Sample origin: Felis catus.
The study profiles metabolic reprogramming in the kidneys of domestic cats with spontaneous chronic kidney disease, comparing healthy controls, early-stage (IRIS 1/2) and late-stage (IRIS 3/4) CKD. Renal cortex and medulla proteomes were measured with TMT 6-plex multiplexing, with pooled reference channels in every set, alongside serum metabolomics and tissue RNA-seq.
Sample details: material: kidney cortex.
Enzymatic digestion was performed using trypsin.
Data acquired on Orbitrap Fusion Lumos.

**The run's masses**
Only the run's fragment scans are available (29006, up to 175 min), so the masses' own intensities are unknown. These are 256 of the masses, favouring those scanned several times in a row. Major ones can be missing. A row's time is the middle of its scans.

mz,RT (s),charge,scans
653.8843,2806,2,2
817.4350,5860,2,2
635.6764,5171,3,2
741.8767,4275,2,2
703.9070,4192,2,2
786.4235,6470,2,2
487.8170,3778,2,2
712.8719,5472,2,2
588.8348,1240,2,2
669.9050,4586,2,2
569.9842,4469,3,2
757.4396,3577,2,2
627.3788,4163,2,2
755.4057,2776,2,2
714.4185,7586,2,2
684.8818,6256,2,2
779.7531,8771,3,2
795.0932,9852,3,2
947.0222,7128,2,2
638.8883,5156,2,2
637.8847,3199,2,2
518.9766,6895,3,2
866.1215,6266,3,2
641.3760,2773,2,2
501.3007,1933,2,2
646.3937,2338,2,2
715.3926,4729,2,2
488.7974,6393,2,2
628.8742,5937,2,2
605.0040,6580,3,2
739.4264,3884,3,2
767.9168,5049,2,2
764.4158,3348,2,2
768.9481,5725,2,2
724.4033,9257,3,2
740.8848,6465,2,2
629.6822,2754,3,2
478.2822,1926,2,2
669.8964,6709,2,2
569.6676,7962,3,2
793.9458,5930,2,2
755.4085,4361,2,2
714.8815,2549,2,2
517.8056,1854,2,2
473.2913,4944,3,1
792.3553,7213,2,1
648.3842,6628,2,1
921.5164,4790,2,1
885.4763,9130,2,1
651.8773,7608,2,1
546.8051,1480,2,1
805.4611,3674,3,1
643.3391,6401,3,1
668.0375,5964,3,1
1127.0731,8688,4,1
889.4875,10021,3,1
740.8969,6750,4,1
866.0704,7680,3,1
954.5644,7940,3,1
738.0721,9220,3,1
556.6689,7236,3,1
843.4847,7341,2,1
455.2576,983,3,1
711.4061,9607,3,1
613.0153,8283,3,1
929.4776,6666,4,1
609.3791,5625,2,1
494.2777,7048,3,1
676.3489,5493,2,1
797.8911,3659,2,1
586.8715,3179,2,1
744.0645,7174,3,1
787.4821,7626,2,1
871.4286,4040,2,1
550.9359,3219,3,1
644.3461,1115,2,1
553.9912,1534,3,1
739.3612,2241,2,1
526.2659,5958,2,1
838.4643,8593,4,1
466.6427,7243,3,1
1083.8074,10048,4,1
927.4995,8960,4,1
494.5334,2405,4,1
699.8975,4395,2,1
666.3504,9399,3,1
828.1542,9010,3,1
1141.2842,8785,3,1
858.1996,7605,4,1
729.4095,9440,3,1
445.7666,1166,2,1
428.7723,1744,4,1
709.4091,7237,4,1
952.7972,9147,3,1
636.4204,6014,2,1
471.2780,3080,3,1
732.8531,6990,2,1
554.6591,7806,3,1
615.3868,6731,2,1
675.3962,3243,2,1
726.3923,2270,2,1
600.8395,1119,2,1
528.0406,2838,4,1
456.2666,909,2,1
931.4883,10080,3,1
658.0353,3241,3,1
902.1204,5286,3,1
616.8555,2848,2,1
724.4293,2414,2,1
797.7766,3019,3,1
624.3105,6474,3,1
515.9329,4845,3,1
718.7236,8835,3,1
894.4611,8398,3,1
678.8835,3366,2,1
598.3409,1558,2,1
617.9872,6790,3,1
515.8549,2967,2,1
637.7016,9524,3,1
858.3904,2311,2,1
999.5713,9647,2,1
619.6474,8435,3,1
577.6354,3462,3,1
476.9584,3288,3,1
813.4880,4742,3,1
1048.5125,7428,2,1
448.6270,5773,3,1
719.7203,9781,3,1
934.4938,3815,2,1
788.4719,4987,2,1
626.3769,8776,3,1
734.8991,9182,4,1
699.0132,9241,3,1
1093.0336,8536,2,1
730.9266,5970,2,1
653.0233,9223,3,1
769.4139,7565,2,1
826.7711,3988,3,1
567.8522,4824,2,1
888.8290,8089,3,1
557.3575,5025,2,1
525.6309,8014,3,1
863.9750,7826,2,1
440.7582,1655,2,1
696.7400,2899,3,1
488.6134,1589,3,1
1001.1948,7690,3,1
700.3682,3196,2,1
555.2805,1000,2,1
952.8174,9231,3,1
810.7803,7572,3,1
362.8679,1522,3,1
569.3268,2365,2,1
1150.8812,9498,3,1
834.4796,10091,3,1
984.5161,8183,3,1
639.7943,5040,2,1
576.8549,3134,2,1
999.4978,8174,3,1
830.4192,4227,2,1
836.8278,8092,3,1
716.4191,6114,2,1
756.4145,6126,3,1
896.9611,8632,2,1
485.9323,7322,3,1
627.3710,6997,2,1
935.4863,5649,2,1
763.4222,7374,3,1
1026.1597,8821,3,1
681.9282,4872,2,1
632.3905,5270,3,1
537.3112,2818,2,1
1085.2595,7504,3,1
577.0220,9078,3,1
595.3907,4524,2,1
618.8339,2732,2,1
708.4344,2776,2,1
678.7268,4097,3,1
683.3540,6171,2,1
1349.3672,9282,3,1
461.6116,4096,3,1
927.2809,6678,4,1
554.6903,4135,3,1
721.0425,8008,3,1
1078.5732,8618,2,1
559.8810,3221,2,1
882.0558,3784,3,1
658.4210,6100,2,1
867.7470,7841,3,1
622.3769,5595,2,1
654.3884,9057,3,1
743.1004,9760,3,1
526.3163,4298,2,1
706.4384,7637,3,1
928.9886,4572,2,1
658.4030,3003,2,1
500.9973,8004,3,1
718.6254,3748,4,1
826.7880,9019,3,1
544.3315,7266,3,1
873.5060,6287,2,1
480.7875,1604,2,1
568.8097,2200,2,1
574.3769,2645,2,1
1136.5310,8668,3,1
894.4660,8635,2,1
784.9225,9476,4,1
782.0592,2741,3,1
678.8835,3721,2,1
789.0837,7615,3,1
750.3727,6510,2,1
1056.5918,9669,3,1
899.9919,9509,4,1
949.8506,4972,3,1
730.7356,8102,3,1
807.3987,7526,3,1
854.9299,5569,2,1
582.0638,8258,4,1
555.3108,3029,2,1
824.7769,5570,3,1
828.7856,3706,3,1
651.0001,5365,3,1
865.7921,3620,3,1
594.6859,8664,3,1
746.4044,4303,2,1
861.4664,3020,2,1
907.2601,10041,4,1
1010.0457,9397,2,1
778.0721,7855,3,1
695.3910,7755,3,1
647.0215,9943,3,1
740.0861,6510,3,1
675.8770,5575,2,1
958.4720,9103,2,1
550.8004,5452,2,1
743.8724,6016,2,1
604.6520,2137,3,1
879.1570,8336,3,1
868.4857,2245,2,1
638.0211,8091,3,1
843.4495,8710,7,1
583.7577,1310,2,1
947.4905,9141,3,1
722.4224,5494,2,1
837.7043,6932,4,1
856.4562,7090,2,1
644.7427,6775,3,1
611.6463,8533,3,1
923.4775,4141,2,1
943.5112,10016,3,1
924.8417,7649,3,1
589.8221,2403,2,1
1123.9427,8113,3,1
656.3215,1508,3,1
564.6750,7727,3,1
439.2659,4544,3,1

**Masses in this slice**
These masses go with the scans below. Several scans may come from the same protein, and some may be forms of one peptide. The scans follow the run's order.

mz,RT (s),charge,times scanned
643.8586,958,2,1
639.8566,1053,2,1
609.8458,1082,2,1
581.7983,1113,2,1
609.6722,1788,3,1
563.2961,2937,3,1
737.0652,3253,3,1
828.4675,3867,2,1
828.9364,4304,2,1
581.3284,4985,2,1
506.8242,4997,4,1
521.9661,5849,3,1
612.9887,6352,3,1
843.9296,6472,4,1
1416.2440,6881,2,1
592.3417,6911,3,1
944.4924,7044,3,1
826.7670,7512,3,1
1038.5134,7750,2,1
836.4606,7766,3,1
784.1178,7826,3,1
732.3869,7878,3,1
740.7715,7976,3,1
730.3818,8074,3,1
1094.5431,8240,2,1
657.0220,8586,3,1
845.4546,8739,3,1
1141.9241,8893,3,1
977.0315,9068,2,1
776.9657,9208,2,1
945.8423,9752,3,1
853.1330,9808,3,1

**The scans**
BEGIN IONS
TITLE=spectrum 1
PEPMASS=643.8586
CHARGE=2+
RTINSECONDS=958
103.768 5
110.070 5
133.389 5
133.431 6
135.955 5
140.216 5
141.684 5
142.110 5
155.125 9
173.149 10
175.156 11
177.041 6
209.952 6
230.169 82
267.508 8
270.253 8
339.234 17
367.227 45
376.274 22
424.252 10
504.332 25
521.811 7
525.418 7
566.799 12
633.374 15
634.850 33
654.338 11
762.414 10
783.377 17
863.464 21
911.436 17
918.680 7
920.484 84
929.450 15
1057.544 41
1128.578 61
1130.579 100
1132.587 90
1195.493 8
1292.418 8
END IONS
Identified fragments: 376.274 [y1] | 504.332 [y2] | 633.374 [y3] | 762.414 [y4] | 863.464 [y5] | 920.484 [y6] | 367.227 [b1] | 424.252 [b2] | 654.338 [b4] | 783.377 [b5] | 911.436 [b6] | 339.234 [a1] | 634.850 [parent-H2O++] | 110.070 [immonium H] | 230.169 [tag ion]
Top candidate: [TMT6plex]-HGTEEQK[TMT6plex]
Est. probability: 99%

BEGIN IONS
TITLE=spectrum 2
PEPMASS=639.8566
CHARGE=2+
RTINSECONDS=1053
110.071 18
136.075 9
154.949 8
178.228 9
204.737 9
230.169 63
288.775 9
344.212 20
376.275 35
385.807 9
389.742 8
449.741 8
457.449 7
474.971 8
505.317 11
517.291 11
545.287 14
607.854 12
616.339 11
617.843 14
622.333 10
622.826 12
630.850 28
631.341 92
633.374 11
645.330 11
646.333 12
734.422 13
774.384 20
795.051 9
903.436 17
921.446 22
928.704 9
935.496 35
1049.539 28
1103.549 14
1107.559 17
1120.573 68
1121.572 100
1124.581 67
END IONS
Identified fragments: 376.275 [y1] | 505.317 [y2] | 633.374 [y3] | 734.422 [y4] | 935.496 [y6] | 344.212 [b1] | 545.287 [b3] | 646.333 [b4] | 774.384 [b5] | 903.436 [b6] | 517.291 [a3] | 630.850 [parent-H2O++] | 631.341 [parent-NH3++] | 230.169 [tag ion]
Top candidate: [TMT6plex]-NSNTQEK[TMT6plex]
Est. probability: 99%

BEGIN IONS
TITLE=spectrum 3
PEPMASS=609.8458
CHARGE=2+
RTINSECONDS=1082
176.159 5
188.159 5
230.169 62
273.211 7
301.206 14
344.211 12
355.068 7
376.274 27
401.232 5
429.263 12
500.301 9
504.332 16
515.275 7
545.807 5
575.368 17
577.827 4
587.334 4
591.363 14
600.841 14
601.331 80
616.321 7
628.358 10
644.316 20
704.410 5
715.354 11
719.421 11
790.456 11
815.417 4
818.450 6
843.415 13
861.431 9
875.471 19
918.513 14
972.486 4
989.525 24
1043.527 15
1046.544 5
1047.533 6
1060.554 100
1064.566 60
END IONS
Identified fragments: 376.274 [y1] | 504.332 [y2] | 575.368 [y3] | 704.410 [y4] | 818.450 [y5] | 875.471 [y6] | 344.211 [b1] | 401.232 [b2] | 515.275 [b3] | 644.316 [b4] | 715.354 [b5] | 843.415 [b6] | 616.321 [a4] | 815.417 [a6] | 600.841 [parent-H2O++] | 601.331 [parent-NH3++] | 230.169 [tag ion]
Top candidate: [TMT6plex]-NGNEAQK[TMT6plex]
Est. probability: 99%

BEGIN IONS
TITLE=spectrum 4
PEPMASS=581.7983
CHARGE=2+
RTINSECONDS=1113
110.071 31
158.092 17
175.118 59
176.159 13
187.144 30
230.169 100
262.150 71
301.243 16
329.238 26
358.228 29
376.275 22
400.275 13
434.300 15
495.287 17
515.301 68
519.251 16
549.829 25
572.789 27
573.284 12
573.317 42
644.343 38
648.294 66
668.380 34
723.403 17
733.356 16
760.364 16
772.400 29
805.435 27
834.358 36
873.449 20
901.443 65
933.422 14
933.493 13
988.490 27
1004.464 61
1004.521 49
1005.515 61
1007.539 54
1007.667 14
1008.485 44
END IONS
Identified fragments: 175.118 [y1] | 262.150 [y2] | 519.251 [y4] | 648.294 [y5] | 834.358 [y7] | 329.238 [b1] | 400.275 [b2] | 515.301 [b3] | 644.343 [b4] | 772.400 [b5] | 901.443 [b6] | 158.092 [y1-NH3] | 301.243 [a1] | 873.449 [a6] | 572.789 [parent-H2O++] | 573.284 [parent-NH3++] | 230.169 [tag ion]
Top candidate: [TMT6plex]-VADEQESR
Est. probability: 99%

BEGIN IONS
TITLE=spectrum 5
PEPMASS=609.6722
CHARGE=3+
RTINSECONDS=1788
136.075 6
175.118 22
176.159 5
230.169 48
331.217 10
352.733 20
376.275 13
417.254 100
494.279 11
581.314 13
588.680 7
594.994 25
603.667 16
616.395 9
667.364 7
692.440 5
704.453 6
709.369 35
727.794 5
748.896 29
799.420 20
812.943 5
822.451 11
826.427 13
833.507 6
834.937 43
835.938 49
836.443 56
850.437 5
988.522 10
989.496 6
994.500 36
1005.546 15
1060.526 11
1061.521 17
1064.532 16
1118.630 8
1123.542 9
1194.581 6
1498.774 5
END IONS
Identified fragments: 175.118 [y1] | 704.453 [y4] | 352.733 [y4++] | 833.507 [y5] | 417.254 [y5++] | 1005.546 [y7] | 1118.630 [y8] | 667.364 [y10++] | 748.896 [y11++] | 331.217 [b1] | 494.279 [b2] | 581.314 [b3] | 709.369 [b4] | 822.451 [b5] | 994.500 [b7] | 1123.542 [b8] | 1194.581 [b9] | 616.395 [y3-NH3] | 988.522 [y7-NH3] | 603.667 [parent-H2O+++] | 136.075 [immonium Y] | 230.169 [tag ion]
Top candidate: [TMT6plex]-TYSQIGDEATK[TMT6plex]R
Est. probability: 99%

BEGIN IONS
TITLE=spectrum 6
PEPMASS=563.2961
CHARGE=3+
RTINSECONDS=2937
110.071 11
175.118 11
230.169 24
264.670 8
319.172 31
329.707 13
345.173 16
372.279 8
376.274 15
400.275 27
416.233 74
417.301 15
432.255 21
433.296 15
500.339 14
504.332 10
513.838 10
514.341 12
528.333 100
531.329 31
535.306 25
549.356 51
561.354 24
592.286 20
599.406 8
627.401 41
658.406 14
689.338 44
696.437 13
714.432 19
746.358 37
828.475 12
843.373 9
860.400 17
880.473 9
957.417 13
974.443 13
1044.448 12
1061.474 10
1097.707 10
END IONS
Identified fragments: 175.118 [y1] | 319.172 [y3] | 432.255 [y4] | 592.286 [y5] | 689.338 [y6] | 345.173 [y6++] | 746.358 [y7] | 860.400 [y8] | 974.443 [y9] | 1061.474 [y10] | 400.275 [b2] | 528.333 [b3] | 627.401 [b4] | 714.432 [b5] | 828.475 [b6] | 843.373 [y8-NH3] | 957.417 [y9-NH3] | 1044.448 [y10-NH3] | 372.279 [a2] | 500.339 [a3] | 599.406 [a4] | 230.169 [tag ion]
Top candidate: [TMT6plex]-GLQVSNNGPC[Carbamidomethyl]LGSR
Est. probability: 99%

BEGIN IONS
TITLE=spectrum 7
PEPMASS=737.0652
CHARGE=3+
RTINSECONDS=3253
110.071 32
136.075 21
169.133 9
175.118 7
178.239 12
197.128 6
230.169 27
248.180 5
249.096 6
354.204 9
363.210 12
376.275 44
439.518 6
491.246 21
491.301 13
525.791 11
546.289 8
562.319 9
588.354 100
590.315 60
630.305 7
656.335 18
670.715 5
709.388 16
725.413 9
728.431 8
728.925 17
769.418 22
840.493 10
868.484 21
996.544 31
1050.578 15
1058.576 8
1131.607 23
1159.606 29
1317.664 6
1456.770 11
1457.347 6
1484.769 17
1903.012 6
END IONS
Identified fragments: 376.275 [y1] | 491.301 [y2] | 588.354 [y3] | 725.413 [y4] | 363.210 [y4++] | 1050.578 [y7] | 525.791 [y7++] | 656.335 [b5] | 769.418 [b6] | 868.484 [b7] | 996.544 [b8] | 1159.606 [b9] | 1484.769 [b12] | 354.204 [y4-H2O++] | 840.493 [a7] | 1131.607 [a9] | 1456.770 [a12] | 169.133 [internal-PV-CO] | 197.128 [internal-PV] | 110.071 [immonium H] | 136.075 [immonium Y] | 230.169 [tag ion]
Top candidate: RELQELVQYPVEHPDK[TMT6plex]
Est. probability: 99%

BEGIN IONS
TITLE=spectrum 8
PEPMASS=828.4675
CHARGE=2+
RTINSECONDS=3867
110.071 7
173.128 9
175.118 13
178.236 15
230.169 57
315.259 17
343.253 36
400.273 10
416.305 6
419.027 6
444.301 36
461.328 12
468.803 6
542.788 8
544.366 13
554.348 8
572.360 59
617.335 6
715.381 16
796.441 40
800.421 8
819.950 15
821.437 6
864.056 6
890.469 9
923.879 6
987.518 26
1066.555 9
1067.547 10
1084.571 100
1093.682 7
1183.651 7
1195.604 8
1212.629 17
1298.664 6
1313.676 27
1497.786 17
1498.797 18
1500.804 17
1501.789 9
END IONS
Identified fragments: 175.118 [y1] | 617.335 [y6] | 890.469 [y9] | 987.518 [y10] | 1084.571 [y11] | 542.788 [y11++] | 1212.629 [y12] | 1313.676 [y13] | 343.253 [b1] | 444.301 [b2] | 572.360 [b3] | 1183.651 [b10] | 1066.555 [y11-H2O] | 1067.547 [y11-NH3] | 1195.604 [y12-NH3] | 554.348 [b3-H2O] | 315.259 [a1] | 416.305 [a2] | 544.366 [a3] | 819.950 [parent-NH3++] | 230.169 [tag ion]
Top candidate: [TMT6plex]-LTQPPSVSGSLGQR
Est. probability: 99%

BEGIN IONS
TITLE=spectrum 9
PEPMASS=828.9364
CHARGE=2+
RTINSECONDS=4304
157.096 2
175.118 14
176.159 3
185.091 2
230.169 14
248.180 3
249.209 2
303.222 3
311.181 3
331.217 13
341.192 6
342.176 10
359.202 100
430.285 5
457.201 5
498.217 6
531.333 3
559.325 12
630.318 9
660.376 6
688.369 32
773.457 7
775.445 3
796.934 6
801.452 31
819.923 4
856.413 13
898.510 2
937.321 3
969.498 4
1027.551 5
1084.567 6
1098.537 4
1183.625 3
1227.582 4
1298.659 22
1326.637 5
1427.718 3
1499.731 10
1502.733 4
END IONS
Identified fragments: 175.118 [y1] | 359.202 [y3] | 630.318 [y6] | 856.413 [y8] | 969.498 [y9] | 1098.537 [y10] | 1227.582 [y11] | 1326.637 [y12] | 331.217 [b1] | 430.285 [b2] | 559.325 [b3] | 688.369 [b4] | 801.452 [b5] | 898.510 [b6] | 1027.551 [b7] | 1084.567 [b8] | 1183.625 [b9] | 1298.659 [b10] | 341.192 [y3-H2O] | 342.176 [y3-NH3] | 457.201 [y4-NH3] | 303.222 [a1] | 531.333 [a3] | 660.376 [a4] | 773.457 [a5] | 819.923 [parent-H2O++] | 157.096 [internal-GV] | 185.091 [internal-PS] | 498.217 [internal-PEGVD] | 230.169 [tag ion]
Top candidate: [TMT6plex]-TVEELPEGVDPSR
Est. probability: 99%

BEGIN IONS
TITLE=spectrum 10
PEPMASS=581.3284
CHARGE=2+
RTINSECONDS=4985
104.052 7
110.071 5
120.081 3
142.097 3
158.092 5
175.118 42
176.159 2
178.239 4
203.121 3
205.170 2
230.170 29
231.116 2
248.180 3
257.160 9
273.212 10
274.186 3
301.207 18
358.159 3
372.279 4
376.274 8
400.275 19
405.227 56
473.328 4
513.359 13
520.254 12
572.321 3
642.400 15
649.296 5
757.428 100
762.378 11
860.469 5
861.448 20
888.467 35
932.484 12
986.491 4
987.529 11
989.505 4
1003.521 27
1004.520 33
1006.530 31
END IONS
Identified fragments: 175.118 [y1] | 274.186 [y2] | 405.227 [y3] | 520.254 [y4] | 649.296 [y5] | 762.378 [y6] | 861.448 [y7] | 301.207 [b1] | 400.275 [b2] | 513.359 [b3] | 642.400 [b4] | 757.428 [b5] | 888.467 [b6] | 987.529 [b7] | 158.092 [y1-NH3] | 257.160 [y2-NH3] | 273.212 [a1] | 372.279 [a2] | 860.469 [a6] | 572.321 [parent-H2O++] | 203.121 [internal-MV-CO] | 231.116 [internal-MV] | 358.159 [internal-LED] | 104.052 [immonium M] | 230.170 [tag ion]
Top candidate: [TMT6plex]-AVLEDMVR
Est. probability: 99%

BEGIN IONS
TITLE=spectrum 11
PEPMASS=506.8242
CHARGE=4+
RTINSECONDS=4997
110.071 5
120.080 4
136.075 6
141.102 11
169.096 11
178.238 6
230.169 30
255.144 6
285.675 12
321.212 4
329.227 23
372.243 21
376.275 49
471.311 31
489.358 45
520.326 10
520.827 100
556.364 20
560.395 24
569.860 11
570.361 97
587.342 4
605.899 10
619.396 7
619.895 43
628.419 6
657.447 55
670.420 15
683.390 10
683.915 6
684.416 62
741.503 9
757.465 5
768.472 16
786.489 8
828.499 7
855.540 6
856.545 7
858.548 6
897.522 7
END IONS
Identified fragments: 376.275 [y1] | 489.358 [y2] | 560.395 [y3] | 657.447 [y4] | 329.227 [y4++] | 786.489 [y5] | 372.243 [b2] | 471.311 [b3] | 683.390 [b5] | 520.827 [b6++] | 570.361 [b7++] | 619.895 [b8++] | 684.416 [b9++] | 141.102 [internal-PA-CO] | 169.096 [internal-PA] | 897.522 [internal-PDK[TMT6plex]VVE] | 230.169 [tag ion]
Top candidate: [TMT6plex]-AAVPDK[TMT6plex]VVEPALK[TMT6plex]
Est. probability: 99%

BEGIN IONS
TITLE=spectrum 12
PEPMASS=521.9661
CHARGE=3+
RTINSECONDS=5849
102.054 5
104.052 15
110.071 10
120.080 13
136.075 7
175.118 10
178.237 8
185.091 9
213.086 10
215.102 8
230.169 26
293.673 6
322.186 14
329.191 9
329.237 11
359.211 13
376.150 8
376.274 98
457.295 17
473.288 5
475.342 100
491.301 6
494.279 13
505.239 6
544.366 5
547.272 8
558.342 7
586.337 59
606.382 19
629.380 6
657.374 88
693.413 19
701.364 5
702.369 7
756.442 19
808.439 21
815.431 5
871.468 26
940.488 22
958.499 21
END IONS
Identified fragments: 376.274 [y1] | 475.342 [y2] | 606.382 [y3] | 693.413 [y4] | 808.439 [y5] | 329.237 [b1] | 457.295 [b2] | 586.337 [b3] | 657.374 [b4] | 756.442 [b5] | 871.468 [b6] | 958.499 [b7] | 940.488 [b7-H2O] | 558.342 [a3] | 629.380 [a4] | 215.102 [internal-VD] | 102.054 [immonium E] | 104.052 [immonium M] | 230.169 [tag ion]
Top candidate: [TMT6plex]-VQEAVDSMVK[TMT6plex]
Est. probability: 99%

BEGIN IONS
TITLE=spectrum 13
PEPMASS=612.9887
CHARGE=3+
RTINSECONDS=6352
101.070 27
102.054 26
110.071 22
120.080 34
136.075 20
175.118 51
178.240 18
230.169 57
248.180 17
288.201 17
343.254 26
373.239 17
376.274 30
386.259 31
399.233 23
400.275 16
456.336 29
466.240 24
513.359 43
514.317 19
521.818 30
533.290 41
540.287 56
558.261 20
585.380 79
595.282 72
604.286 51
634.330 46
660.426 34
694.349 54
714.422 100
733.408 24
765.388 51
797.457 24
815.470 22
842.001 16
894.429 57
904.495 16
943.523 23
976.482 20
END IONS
Identified fragments: 175.118 [y1] | 466.240 [y3] | 595.282 [y4] | 694.349 [y5] | 765.388 [y6] | 894.429 [y7] | 343.254 [b1] | 456.336 [b2] | 585.380 [b3] | 714.422 [b4] | 815.470 [b5] | 943.523 [b6] | 797.457 [b5-H2O] | 101.070 [immonium Q] | 102.054 [immonium E] | 136.075 [immonium Y] | 230.169 [tag ion]
Top candidate: [TMT6plex]-ILEETQEAVEYQR
Est. probability: 99%
Probably mixed in: [TMT6plex]-AVIFEDC[Carbamidomethyl]AVPM[Oxidation]ANR, 3+, precursor 613.31. Ions: 400.275 [b2] | 513.359 [b3] | 604.286 [y5] | 660.426 [b4] | 904.495 [b6]

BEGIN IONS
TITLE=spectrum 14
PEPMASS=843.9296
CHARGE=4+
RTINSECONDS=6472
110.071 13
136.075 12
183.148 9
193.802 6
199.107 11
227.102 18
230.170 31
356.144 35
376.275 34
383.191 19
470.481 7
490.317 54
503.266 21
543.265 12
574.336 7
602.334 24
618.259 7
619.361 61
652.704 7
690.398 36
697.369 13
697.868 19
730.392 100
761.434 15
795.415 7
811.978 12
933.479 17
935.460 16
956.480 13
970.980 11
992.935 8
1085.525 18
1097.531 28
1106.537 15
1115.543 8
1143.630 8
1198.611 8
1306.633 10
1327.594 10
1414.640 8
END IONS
Identified fragments: 376.275 [y1] | 490.317 [y2] | 619.361 [y3] | 690.398 [y4] | 761.434 [y5] | 933.479 [y7] | 503.266 [b3] | 602.334 [b4] | 730.392 [b5] | 956.480 [b7] | 1085.525 [b8] | 1198.611 [b9] | 935.460 [b15++] | 970.980 [b16++] | 1115.543 [b19++] | 1306.633 [b23++] | 1106.537 [b19-H2O++] | 574.336 [a4] | 199.107 [internal-TP] | 227.102 [internal-PE] | 356.144 [internal-PEE] | 383.191 [internal-PLGD] | 110.071 [immonium H] | 136.075 [immonium Y] | 230.170 [tag ion]
Top candidate: [TMT6plex]-DASVQPEEISYVNAHATSTPLGDAAENK[TMT6plex]
Est. probability: 99%

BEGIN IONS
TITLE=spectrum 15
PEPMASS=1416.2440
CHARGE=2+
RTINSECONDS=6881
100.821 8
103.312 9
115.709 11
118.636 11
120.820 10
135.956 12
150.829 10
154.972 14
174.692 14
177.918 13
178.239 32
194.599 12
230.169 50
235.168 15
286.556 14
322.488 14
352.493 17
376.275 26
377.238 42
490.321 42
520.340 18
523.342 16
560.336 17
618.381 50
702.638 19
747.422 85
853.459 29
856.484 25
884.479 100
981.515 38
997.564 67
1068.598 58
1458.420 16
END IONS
Identified fragments: 376.275 [y1] | 523.342 [y2] | 853.459 [y5] | 981.515 [y6] | 377.238 [b1] | 490.321 [b2] | 618.381 [b3] | 747.422 [b4] | 884.479 [b5] | 997.564 [b6] | 1068.598 [b7] | 856.484 [a5] | 230.169 [tag ion]
Top candidate: [TMT6plex]-FLQEHLAPQAQEIDQSNEFK[TMT6plex] isolated at M+1
Est. probability: 99%

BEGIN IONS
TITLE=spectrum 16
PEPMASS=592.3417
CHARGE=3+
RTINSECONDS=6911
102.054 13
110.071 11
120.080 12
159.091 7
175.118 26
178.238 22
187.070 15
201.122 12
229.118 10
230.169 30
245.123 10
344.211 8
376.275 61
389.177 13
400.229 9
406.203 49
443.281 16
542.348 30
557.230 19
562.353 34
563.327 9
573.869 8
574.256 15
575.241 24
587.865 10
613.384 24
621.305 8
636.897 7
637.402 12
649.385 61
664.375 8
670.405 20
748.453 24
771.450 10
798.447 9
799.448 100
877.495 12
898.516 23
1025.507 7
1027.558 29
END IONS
Identified fragments: 376.275 [y1] | 562.353 [y2] | 649.385 [y3] | 748.453 [y4] | 877.495 [y5] | 344.211 [b1] | 443.281 [b2] | 542.348 [b3] | 613.384 [b4] | 670.405 [b5] | 799.448 [b6] | 898.516 [b7] | 1027.558 [b8] | 771.450 [a6] | 187.070 [internal-GE] | 201.122 [internal-EV-CO] | 229.118 [internal-EV] | 102.054 [immonium E] | 159.091 [immonium W] | 230.169 [tag ion]
Top candidate: [TMT6plex]-NVVAGEVEVSWK[TMT6plex]
Est. probability: 99%

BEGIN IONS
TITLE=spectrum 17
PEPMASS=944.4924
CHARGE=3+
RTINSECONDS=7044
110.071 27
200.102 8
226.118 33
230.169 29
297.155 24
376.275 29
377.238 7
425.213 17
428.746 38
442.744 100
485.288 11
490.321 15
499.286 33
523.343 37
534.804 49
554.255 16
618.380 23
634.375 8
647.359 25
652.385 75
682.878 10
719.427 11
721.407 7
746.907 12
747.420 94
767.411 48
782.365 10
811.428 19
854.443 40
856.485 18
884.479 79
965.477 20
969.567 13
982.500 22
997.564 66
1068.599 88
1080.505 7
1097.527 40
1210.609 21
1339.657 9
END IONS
Identified fragments: 376.275 [y1] | 523.343 [y2] | 652.385 [y3] | 767.411 [y4] | 854.443 [y5] | 982.500 [y6] | 1097.527 [y7] | 1210.609 [y8] | 1339.657 [y9] | 377.238 [b1] | 490.321 [b2] | 618.380 [b3] | 747.420 [b4] | 884.479 [b5] | 442.744 [b5++] | 997.564 [b6] | 499.286 [b6++] | 1068.599 [b7] | 534.804 [b7++] | 647.359 [b9++] | 682.878 [b10++] | 746.907 [b11++] | 811.428 [b12++] | 634.375 [y3-H2O] | 965.477 [y6-NH3] | 1080.505 [y7-NH3] | 719.427 [a4] | 856.485 [a5] | 969.567 [a6] | 200.102 [internal-QA] | 226.118 [internal-PQ] | 297.155 [internal-APQ] | 425.213 [internal-PQAQ] | 554.255 [internal-PQAQE] | 110.071 [immonium H] | 230.169 [tag ion]
Top candidate: [TMT6plex]-FLQEHLAPQAQEIDQSN[Deamidated]EFK[TMT6plex]
Est. probability: 99%

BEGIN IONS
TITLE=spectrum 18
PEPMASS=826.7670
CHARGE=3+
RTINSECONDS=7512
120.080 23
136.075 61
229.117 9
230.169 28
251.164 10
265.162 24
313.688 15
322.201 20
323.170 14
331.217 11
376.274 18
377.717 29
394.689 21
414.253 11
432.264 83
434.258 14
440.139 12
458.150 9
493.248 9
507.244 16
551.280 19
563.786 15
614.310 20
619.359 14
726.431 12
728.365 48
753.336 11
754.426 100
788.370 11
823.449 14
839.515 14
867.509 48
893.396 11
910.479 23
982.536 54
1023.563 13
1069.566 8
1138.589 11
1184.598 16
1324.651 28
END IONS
Identified fragments: 376.274 [y1] | 619.359 [y3] | 823.449 [y5] | 910.479 [y6] | 1023.563 [y7] | 1138.589 [y8] | 788.370 [b5] | 394.689 [b5++] | 507.244 [b8++] | 563.786 [b9++] | 614.310 [b10++] | 728.365 [b12++] | 120.080 [immonium F] | 230.169 [tag ion]
Top candidate: [TMT6plex]-GDRDDGPAITIDLSGFNEK[TMT6plex]
Est. probability: 99%

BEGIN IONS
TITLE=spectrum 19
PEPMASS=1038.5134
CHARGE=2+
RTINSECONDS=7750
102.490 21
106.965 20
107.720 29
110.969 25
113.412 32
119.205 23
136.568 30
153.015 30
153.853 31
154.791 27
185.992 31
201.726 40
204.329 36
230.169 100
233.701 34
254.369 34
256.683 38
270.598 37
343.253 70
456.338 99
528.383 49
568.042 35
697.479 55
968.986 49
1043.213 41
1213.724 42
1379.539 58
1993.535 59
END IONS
Identified fragments: 1379.539 [y11] | 343.253 [b1] | 456.338 [b2] | 697.479 [b4] | 230.169 [tag ion]
Top candidate: [TMT6plex]-LIIQWNGPESNC[Carbamidomethyl]MER
Est. probability: 60%

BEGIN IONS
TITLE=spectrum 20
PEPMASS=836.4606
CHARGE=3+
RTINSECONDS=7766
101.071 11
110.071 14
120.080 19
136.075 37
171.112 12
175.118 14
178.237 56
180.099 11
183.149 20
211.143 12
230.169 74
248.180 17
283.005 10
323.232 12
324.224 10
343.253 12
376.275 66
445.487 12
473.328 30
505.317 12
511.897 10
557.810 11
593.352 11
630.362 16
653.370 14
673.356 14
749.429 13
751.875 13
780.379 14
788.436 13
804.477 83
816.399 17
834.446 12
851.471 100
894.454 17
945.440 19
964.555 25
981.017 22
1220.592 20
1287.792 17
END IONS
Identified fragments: 175.118 [y1] | 653.370 [y7] | 851.471 [y9] | 964.555 [y10] | 630.362 [b4] | 788.436 [b6] | 1220.592 [b12] | 834.446 [y9-NH3] | 473.328 [a3] | 230.169 [tag ion]
Top candidate: [TMT6plex]-ASLESAGGSGSSPILLPTPAVGGPR
Est. probability: 90%

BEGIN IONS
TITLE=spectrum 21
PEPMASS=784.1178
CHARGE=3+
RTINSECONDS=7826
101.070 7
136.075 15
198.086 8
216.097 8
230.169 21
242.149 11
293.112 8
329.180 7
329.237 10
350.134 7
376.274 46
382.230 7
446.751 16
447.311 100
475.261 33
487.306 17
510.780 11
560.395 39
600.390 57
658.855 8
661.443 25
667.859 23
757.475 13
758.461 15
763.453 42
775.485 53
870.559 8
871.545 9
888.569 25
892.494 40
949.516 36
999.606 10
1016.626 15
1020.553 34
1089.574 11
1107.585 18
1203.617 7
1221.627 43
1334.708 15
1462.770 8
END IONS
Identified fragments: 376.274 [y1] | 447.311 [y2] | 560.395 [y3] | 661.443 [y4] | 775.485 [y5] | 888.569 [y6] | 1016.626 [y7] | 329.237 [b1] | 487.306 [b3] | 600.390 [b4] | 763.453 [b5] | 892.494 [b6] | 949.516 [b7] | 1020.553 [b8] | 1107.585 [b9] | 1221.627 [b10] | 1334.708 [b11] | 1462.770 [b12] | 757.475 [y5-H2O] | 758.461 [y5-NH3] | 870.559 [y6-H2O] | 871.545 [y6-NH3] | 999.606 [y7-NH3] | 1089.574 [b9-H2O] | 1203.617 [b10-H2O] | 198.086 [internal-NT-H2O] | 216.097 [internal-NT] | 242.149 [internal-IQ] | 293.112 [internal-YE] | 329.180 [internal-LNT] | 350.134 [internal-YEG] | 101.070 [immonium Q] | 136.075 [immonium Y] | 230.169 [tag ion]
Top candidate: [TMT6plex]-VGTIYEGASNIQLNTIAK[TMT6plex]
Est. probability: 99%

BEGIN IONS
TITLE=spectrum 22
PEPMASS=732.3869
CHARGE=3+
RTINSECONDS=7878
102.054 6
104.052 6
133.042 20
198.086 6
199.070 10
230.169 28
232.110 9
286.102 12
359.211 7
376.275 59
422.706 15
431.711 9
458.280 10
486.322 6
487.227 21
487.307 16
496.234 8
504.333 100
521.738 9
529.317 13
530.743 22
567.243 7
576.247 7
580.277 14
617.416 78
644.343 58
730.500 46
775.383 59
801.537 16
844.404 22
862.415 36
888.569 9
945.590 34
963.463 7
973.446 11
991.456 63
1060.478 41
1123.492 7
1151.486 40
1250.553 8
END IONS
Identified fragments: 376.275 [y1] | 504.333 [y2] | 617.416 [y3] | 730.500 [y4] | 801.537 [y5] | 888.569 [y6] | 945.590 [y7] | 359.211 [b1] | 458.280 [b2] | 529.317 [b3] | 644.343 [b4] | 775.383 [b5] | 862.415 [b6] | 991.456 [b7] | 1151.486 [b8] | 1250.553 [b9] | 486.322 [y2-H2O] | 487.307 [y2-NH3] | 844.404 [b6-H2O] | 973.446 [b7-H2O] | 963.463 [a7] | 1123.492 [a8] | 102.054 [immonium E] | 104.052 [immonium M] | 133.042 [immonium C(cam)] | 230.169 [tag ion]
Top candidate: [TMT6plex]-EVADMSEC[Carbamidomethyl]VGSALIQK[TMT6plex]
Est. probability: 99%

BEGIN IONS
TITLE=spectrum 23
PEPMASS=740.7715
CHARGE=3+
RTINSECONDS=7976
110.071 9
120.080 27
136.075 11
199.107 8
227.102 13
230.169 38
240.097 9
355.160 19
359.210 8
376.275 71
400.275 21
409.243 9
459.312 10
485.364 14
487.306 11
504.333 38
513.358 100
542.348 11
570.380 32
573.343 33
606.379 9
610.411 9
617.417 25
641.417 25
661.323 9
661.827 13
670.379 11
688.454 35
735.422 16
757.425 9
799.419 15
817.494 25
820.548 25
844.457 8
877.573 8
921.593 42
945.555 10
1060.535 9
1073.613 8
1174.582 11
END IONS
Identified fragments: 376.275 [y1] | 504.333 [y2] | 617.417 [y3] | 688.454 [y4] | 817.494 [y5] | 945.555 [y6] | 1073.613 [y7] | 757.425 [y11++] | 400.275 [b2] | 513.358 [b3] | 610.411 [b4] | 820.548 [b6] | 921.593 [b7] | 487.306 [y2-NH3] | 485.364 [a3] | 199.107 [internal-TP] | 227.102 [internal-PE] | 355.160 [internal-PEQ] | 409.243 [internal-PPLT] | 230.169 [tag ion]
Top candidate: [TMT6plex]-LGLPPLTPEQQEALQK[TMT6plex]
Est. probability: 99%
Probably mixed in: [TMT6plex]-ELTPSSTDNFVEFM[Oxidation]K[TMT6plex], 3+, precursor 740.38. Ions: 573.343 [b3] | 670.379 [y3] | 799.419 [y4] | 844.457 [b6] | 1060.535 [b8] | 1174.582 [b9]

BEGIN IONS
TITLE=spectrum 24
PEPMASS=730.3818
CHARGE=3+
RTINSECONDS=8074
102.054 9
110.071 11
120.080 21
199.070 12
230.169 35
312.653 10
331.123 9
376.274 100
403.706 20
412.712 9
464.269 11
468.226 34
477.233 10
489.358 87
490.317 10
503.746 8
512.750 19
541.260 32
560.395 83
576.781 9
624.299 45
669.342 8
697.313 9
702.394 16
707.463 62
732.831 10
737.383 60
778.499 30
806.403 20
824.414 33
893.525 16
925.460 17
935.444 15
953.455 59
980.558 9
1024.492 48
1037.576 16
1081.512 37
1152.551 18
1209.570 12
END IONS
Identified fragments: 376.274 [y1] | 489.358 [y2] | 560.395 [y3] | 707.463 [y4] | 778.499 [y5] | 893.525 [y6] | 980.558 [y7] | 1037.576 [y8] | 464.269 [b2] | 624.299 [b3] | 737.383 [b4] | 824.414 [b5] | 953.455 [b6] | 1024.492 [b7] | 1081.512 [b8] | 1152.551 [b9] | 1209.570 [b10] | 806.403 [b5-H2O] | 935.444 [b6-H2O] | 925.460 [a6] | 331.123 [internal-AGSD] | 102.054 [immonium E] | 120.080 [immonium F] | 230.169 [tag ion]
Top candidate: [TMT6plex]-SFC[Carbamidomethyl]LSEAGAGSDAFALK[TMT6plex]
Est. probability: 99%

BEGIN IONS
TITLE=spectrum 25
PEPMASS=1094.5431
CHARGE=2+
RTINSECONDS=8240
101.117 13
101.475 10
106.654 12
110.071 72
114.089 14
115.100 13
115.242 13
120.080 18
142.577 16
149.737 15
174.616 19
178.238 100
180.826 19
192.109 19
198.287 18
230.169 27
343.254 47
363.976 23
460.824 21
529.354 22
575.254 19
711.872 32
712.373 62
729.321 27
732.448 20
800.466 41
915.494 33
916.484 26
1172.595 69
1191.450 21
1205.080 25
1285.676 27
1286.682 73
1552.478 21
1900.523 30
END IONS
Identified fragments: 343.254 [b1] | 529.354 [b3] | 800.466 [b6] | 915.494 [b7] | 1172.595 [b9] | 1285.676 [b10] | 711.872 [b11++] | 110.071 [immonium H] | 230.169 [tag ion]
Top candidate: [TMT6plex]-IVSVGDDQEIHIYDC[Carbamidomethyl]PV
Est. probability: 90%

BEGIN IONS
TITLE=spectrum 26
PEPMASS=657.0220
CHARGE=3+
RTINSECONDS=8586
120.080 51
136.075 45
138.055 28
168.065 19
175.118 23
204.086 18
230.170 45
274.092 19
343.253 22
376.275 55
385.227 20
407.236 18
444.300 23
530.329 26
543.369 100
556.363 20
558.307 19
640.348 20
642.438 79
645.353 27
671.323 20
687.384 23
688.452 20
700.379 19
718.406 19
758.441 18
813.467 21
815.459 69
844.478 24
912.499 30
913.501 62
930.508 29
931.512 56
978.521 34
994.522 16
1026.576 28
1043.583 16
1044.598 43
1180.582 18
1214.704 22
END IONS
Identified fragments: 175.118 [y1] | 530.329 [y4] | 645.353 [y5] | 758.441 [y6] | 815.459 [y7] | 978.521 [y8] | 1180.582 [y10] | 444.300 [b2] | 543.369 [b3] | 642.438 [b4] | 136.075 [immonium Y] | 230.170 [tag ion]
Top candidate: [TMT6plex]-TIVVM[Oxidation]DSYGIDLLER
Est. probability: 98%

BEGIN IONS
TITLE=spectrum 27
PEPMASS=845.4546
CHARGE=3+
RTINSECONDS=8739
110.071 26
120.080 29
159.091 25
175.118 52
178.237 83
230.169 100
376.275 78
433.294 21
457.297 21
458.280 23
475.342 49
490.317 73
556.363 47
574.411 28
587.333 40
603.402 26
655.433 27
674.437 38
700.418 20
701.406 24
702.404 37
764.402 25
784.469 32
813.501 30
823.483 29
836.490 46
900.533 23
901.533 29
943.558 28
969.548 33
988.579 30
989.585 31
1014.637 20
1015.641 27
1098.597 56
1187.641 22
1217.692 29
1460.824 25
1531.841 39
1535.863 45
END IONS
Identified fragments: 376.275 [y1] | 433.294 [y2] | 490.317 [y3] | 603.402 [y4] | 674.437 [y5] | 457.297 [b2] | 556.363 [b3] | 655.433 [b4] | 784.469 [b5] | 969.548 [b7] | 1098.597 [b8] | 943.558 [y7-CH4SO] | 823.483 [b6-H2O] | 120.080 [immonium F] | 159.091 [immonium W] | 230.169 [tag ion]
Top candidate: [TMT6plex]-QVVVEGQEPANFWM[Oxidation]ALGGK[TMT6plex]
Est. probability: 99%

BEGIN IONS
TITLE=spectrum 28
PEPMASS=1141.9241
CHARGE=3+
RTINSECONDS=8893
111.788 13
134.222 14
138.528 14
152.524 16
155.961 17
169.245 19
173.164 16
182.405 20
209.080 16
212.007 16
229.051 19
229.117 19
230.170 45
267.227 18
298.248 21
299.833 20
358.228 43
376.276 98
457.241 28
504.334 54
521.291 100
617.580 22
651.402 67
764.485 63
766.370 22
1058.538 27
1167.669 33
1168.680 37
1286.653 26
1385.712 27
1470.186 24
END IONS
Identified fragments: 376.276 [y1] | 504.334 [y2] | 651.402 [y3] | 764.485 [y4] | 1167.669 [y7] | 358.228 [b1] | 521.291 [b2] | 1058.538 [b7] | 1286.653 [b9] | 1385.712 [b10] | 229.117 [internal-VE] | 230.170 [tag ion] | 1168.680 [y7 isotope]
Top candidate: [TMT6plex]-QYPPNTQVEVQNDGAESAVFQQLFQK[TMT6plex]
Est. probability: 90%

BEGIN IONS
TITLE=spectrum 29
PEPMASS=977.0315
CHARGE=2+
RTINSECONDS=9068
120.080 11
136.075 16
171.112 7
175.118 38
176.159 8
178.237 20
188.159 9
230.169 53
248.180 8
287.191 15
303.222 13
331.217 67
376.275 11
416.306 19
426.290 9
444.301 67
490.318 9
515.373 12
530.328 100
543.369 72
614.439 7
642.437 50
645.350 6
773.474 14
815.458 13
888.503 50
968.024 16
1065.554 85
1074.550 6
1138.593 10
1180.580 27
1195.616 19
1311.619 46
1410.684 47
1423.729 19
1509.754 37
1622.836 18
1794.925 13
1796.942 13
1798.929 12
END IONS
Against scan 26, this peptide measures about 16.00 Da lighter. The peaks in common include that scan's b2, b3, b4, y1, y4, y5, y7 and y10.
Identified fragments: 175.118 [y1] | 530.328 [y4] | 645.350 [y5] | 815.458 [y7] | 1065.554 [y9] | 1180.580 [y10] | 1311.619 [y11] | 1410.684 [y12] | 1509.754 [y13] | 1622.836 [y14] | 331.217 [b1] | 444.301 [b2] | 543.369 [b3] | 642.437 [b4] | 773.474 [b5] | 888.503 [b6] | 1138.593 [b8] | 1195.616 [b9] | 1423.729 [b11] | 426.290 [b2-H2O] | 303.222 [a1] | 416.306 [a2] | 515.373 [a3] | 614.439 [a4] | 968.024 [parent-H2O++] | 171.112 [internal-GI] | 136.075 [immonium Y] | 230.169 [tag ion]
Top candidate: [TMT6plex]-TIVVMDSYGIDLLER
Est. probability: 99%

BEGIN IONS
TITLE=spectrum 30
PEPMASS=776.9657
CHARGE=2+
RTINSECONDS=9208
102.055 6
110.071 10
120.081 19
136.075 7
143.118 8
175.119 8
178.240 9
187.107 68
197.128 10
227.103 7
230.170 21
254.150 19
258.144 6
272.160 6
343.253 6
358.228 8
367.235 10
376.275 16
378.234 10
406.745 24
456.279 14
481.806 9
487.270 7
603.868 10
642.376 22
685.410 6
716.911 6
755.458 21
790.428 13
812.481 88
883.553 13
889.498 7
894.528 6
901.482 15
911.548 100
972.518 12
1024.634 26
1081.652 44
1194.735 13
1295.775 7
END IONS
Identified fragments: 187.107 [y2] | 258.144 [y3] | 358.228 [b1] | 642.376 [b4] | 755.458 [b5] | 812.481 [b6] | 911.548 [b7] | 1024.634 [b8] | 1081.652 [b9] | 1194.735 [b10] | 1295.775 [b11] | 894.528 [b7-NH3] | 883.553 [a7] | 254.150 [internal-GIT-H2O] | 272.160 [internal-GIT] | 230.170 [tag ion]
Top candidate: [TMT6plex]-QLGNLGVLGITAPA
Est. probability: 99%

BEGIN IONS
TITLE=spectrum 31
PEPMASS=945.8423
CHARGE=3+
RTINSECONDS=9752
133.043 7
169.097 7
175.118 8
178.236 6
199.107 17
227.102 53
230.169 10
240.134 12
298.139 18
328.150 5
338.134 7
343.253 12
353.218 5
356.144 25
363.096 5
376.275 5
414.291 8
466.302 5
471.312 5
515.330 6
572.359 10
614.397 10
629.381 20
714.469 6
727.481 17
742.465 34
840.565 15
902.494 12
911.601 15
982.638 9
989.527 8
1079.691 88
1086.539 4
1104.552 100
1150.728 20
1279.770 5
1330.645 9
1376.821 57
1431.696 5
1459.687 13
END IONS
Identified fragments: 175.118 [y1] | 515.330 [y4] | 614.397 [y5] | 727.481 [y6] | 840.565 [y7] | 911.601 [y8] | 982.638 [y9] | 1079.691 [y10] | 1150.728 [y11] | 1279.770 [y12] | 1376.821 [y13] | 343.253 [b1] | 414.291 [b2] | 471.312 [b3] | 572.359 [b4] | 629.381 [b5] | 742.465 [b6] | 902.494 [b7] | 989.527 [b8] | 1104.552 [b9] | 1330.645 [b11] | 1459.687 [b12] | 1086.539 [b9-H2O] | 714.469 [a6] | 1431.696 [a12] | 169.097 [internal-AP] | 199.107 [internal-PE-CO] | 227.102 [internal-PE] | 240.134 [internal-APA] | 298.139 [internal-PEA] | 338.134 [internal-PEE-H2O] | 353.218 [internal-PAAI] | 356.144 [internal-PEE] | 363.096 [internal-C[Carbamidomethyl]SD] | 466.302 [internal-PAAII] | 133.043 [immonium C(cam)] | 230.169 [tag ion]
Top candidate: [TMT6plex]-LAGTGLC[Carbamidomethyl]SDPEEPEAPAAIIVNLLR
Est. probability: 99%

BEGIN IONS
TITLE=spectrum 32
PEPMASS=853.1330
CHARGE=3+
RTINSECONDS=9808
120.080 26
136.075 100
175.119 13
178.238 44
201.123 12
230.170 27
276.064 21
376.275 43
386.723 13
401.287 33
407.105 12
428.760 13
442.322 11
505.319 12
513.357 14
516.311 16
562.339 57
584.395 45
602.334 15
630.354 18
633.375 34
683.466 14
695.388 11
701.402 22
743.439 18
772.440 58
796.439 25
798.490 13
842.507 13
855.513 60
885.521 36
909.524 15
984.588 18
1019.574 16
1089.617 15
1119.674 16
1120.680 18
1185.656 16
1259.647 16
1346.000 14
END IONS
Identified fragments: 175.119 [y1] | 401.287 [y3] | 516.311 [y4] | 630.354 [y5] | 743.439 [y6] | 842.507 [y7] | 1185.656 [y10] | 602.334 [b4] | 701.402 [b5] | 772.440 [b6] | 885.521 [b7] | 984.588 [b8] | 1259.647 [b10] | 230.170 [tag ion]
Top candidate: [TMT6plex]-VDASVALVC[Carbamidomethyl]DLQNTVINN[Deamidated]LIR
Est. probability: 95%

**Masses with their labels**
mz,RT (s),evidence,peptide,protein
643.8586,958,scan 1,[TMT6plex]-HGTEEQK[TMT6plex],ACADSB
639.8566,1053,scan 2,[TMT6plex]-NSNTQEK[TMT6plex],VIL1
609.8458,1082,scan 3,[TMT6plex]-NGNEAQK[TMT6plex],IVD
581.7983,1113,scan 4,[TMT6plex]-VADEQESR,C4a anaphylatoxin (A0ABI7YU38)
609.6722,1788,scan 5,[TMT6plex]-TYSQIGDEATK[TMT6plex]R,AFMID
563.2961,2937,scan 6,[TMT6plex]-GLQVSNNGPC[Carbamidomethyl]LGSR,ACSL1
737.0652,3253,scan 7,RELQELVQYPVEHPDK[TMT6plex],VCP
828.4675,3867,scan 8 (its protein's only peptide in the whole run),[TMT6plex]-LTQPPSVSGSLGQR,Ig lambda variable (A0A291NH73) (rests on one peptide)
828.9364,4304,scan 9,[TMT6plex]-TVEELPEGVDPSR,VIL1
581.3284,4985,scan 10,[TMT6plex]-AVLEDMVR,ACSL1
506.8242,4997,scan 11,[TMT6plex]-AAVPDK[TMT6plex]VVEPALK[TMT6plex],VIL1
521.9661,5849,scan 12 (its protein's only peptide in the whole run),[TMT6plex]-VQEAVDSMVK[TMT6plex],FAM136A (rests on one peptide)
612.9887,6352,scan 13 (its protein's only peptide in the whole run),[TMT6plex]-ILEETQEAVEYQR,CHMP6 (rests on one peptide)
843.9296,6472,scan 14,[TMT6plex]-DASVQPEEISYVNAHATSTPLGDAAENK[TMT6plex],OXSM
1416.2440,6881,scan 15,[TMT6plex]-FLQEHLAPQAQEIDQSNEFK[TMT6plex] isolated at M+1,IVD
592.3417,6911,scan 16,[TMT6plex]-NVVAGEVEVSWK[TMT6plex],VIL1
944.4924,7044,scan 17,[TMT6plex]-FLQEHLAPQAQEIDQSN[Deamidated]EFK[TMT6plex],IVD
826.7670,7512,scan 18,[TMT6plex]-GDRDDGPAITIDLSGFNEK[TMT6plex],PLS1
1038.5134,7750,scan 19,[TMT6plex]-LIIQWNGPESNC[Carbamidomethyl]MER (uncertain),"VIL1, if the peptide is right"
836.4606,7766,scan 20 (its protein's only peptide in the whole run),[TMT6plex]-ASLESAGGSGSSPILLPTPAVGGPR,RTKN (rests on one peptide)
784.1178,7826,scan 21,[TMT6plex]-VGTIYEGASNIQLNTIAK[TMT6plex],ACADSB
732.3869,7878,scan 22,[TMT6plex]-EVADMSEC[Carbamidomethyl]VGSALIQK[TMT6plex],ACSL1
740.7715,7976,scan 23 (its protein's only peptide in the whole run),[TMT6plex]-LGLPPLTPEQQEALQK[TMT6plex],PUF60 (rests on one peptide)
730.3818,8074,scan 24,[TMT6plex]-SFC[Carbamidomethyl]LSEAGAGSDAFALK[TMT6plex],ACADSB
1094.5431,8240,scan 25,[TMT6plex]-IVSVGDDQEIHIYDC[Carbamidomethyl]PV,WDR61
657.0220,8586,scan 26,[TMT6plex]-TIVVM[Oxidation]DSYGIDLLER,ACSL1
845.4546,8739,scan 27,[TMT6plex]-QVVVEGQEPANFWM[Oxidation]ALGGK[TMT6plex],VIL1
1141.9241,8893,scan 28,[TMT6plex]-QYPPNTQVEVQNDGAESAVFQQLFQK[TMT6plex],VIL1
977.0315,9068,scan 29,[TMT6plex]-TIVVMDSYGIDLLER,ACSL1
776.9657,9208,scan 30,[TMT6plex]-QLGNLGVLGITAPA,IVD
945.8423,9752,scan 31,[TMT6plex]-LAGTGLC[Carbamidomethyl]SDPEEPEAPAAIIVNLLR,NLRX1
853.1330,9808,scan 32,[TMT6plex]-VDASVALVC[Carbamidomethyl]DLQNTVINN[Deamidated]LIR,ACADSB

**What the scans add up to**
- Scans 1, 21, 24 and 32: 4 peptides of Short/branched chain specific acyl-CoA dehydrogenase, mitochondrial (ACADSB, A0ABI7X857). These scans cover residues 167-187, 189-195, 209-225 and 445-462 of its 468 residues.
- Scans 2, 9, 11, 16, 27 and 28: 6 peptides of Villin-1 (VIL1, A0ABI7YPH3). These scans cover residues 147-158, 238-250, 302-308, 323-348, 583-601 and 776-788 of its 827 residues. Scan 19 may belong here too.
- Scans 3, 15, 17 and 30: 3 peptides of Isovaleryl-CoA dehydrogenase, mitochondrial (IVD, A0ABI7Y7Z3). These scans cover residues 62-81, 89-102 and 146-152 of its 429 residues.
- Scans 6, 10, 22, 26 and 29: 4 peptides of Long-chain-fatty-acid--CoA ligase (ACSL1, A0ABI7X0L3). These scans cover residues 99-112, 125-140, 223-237 and 633-640 of its 698 residues.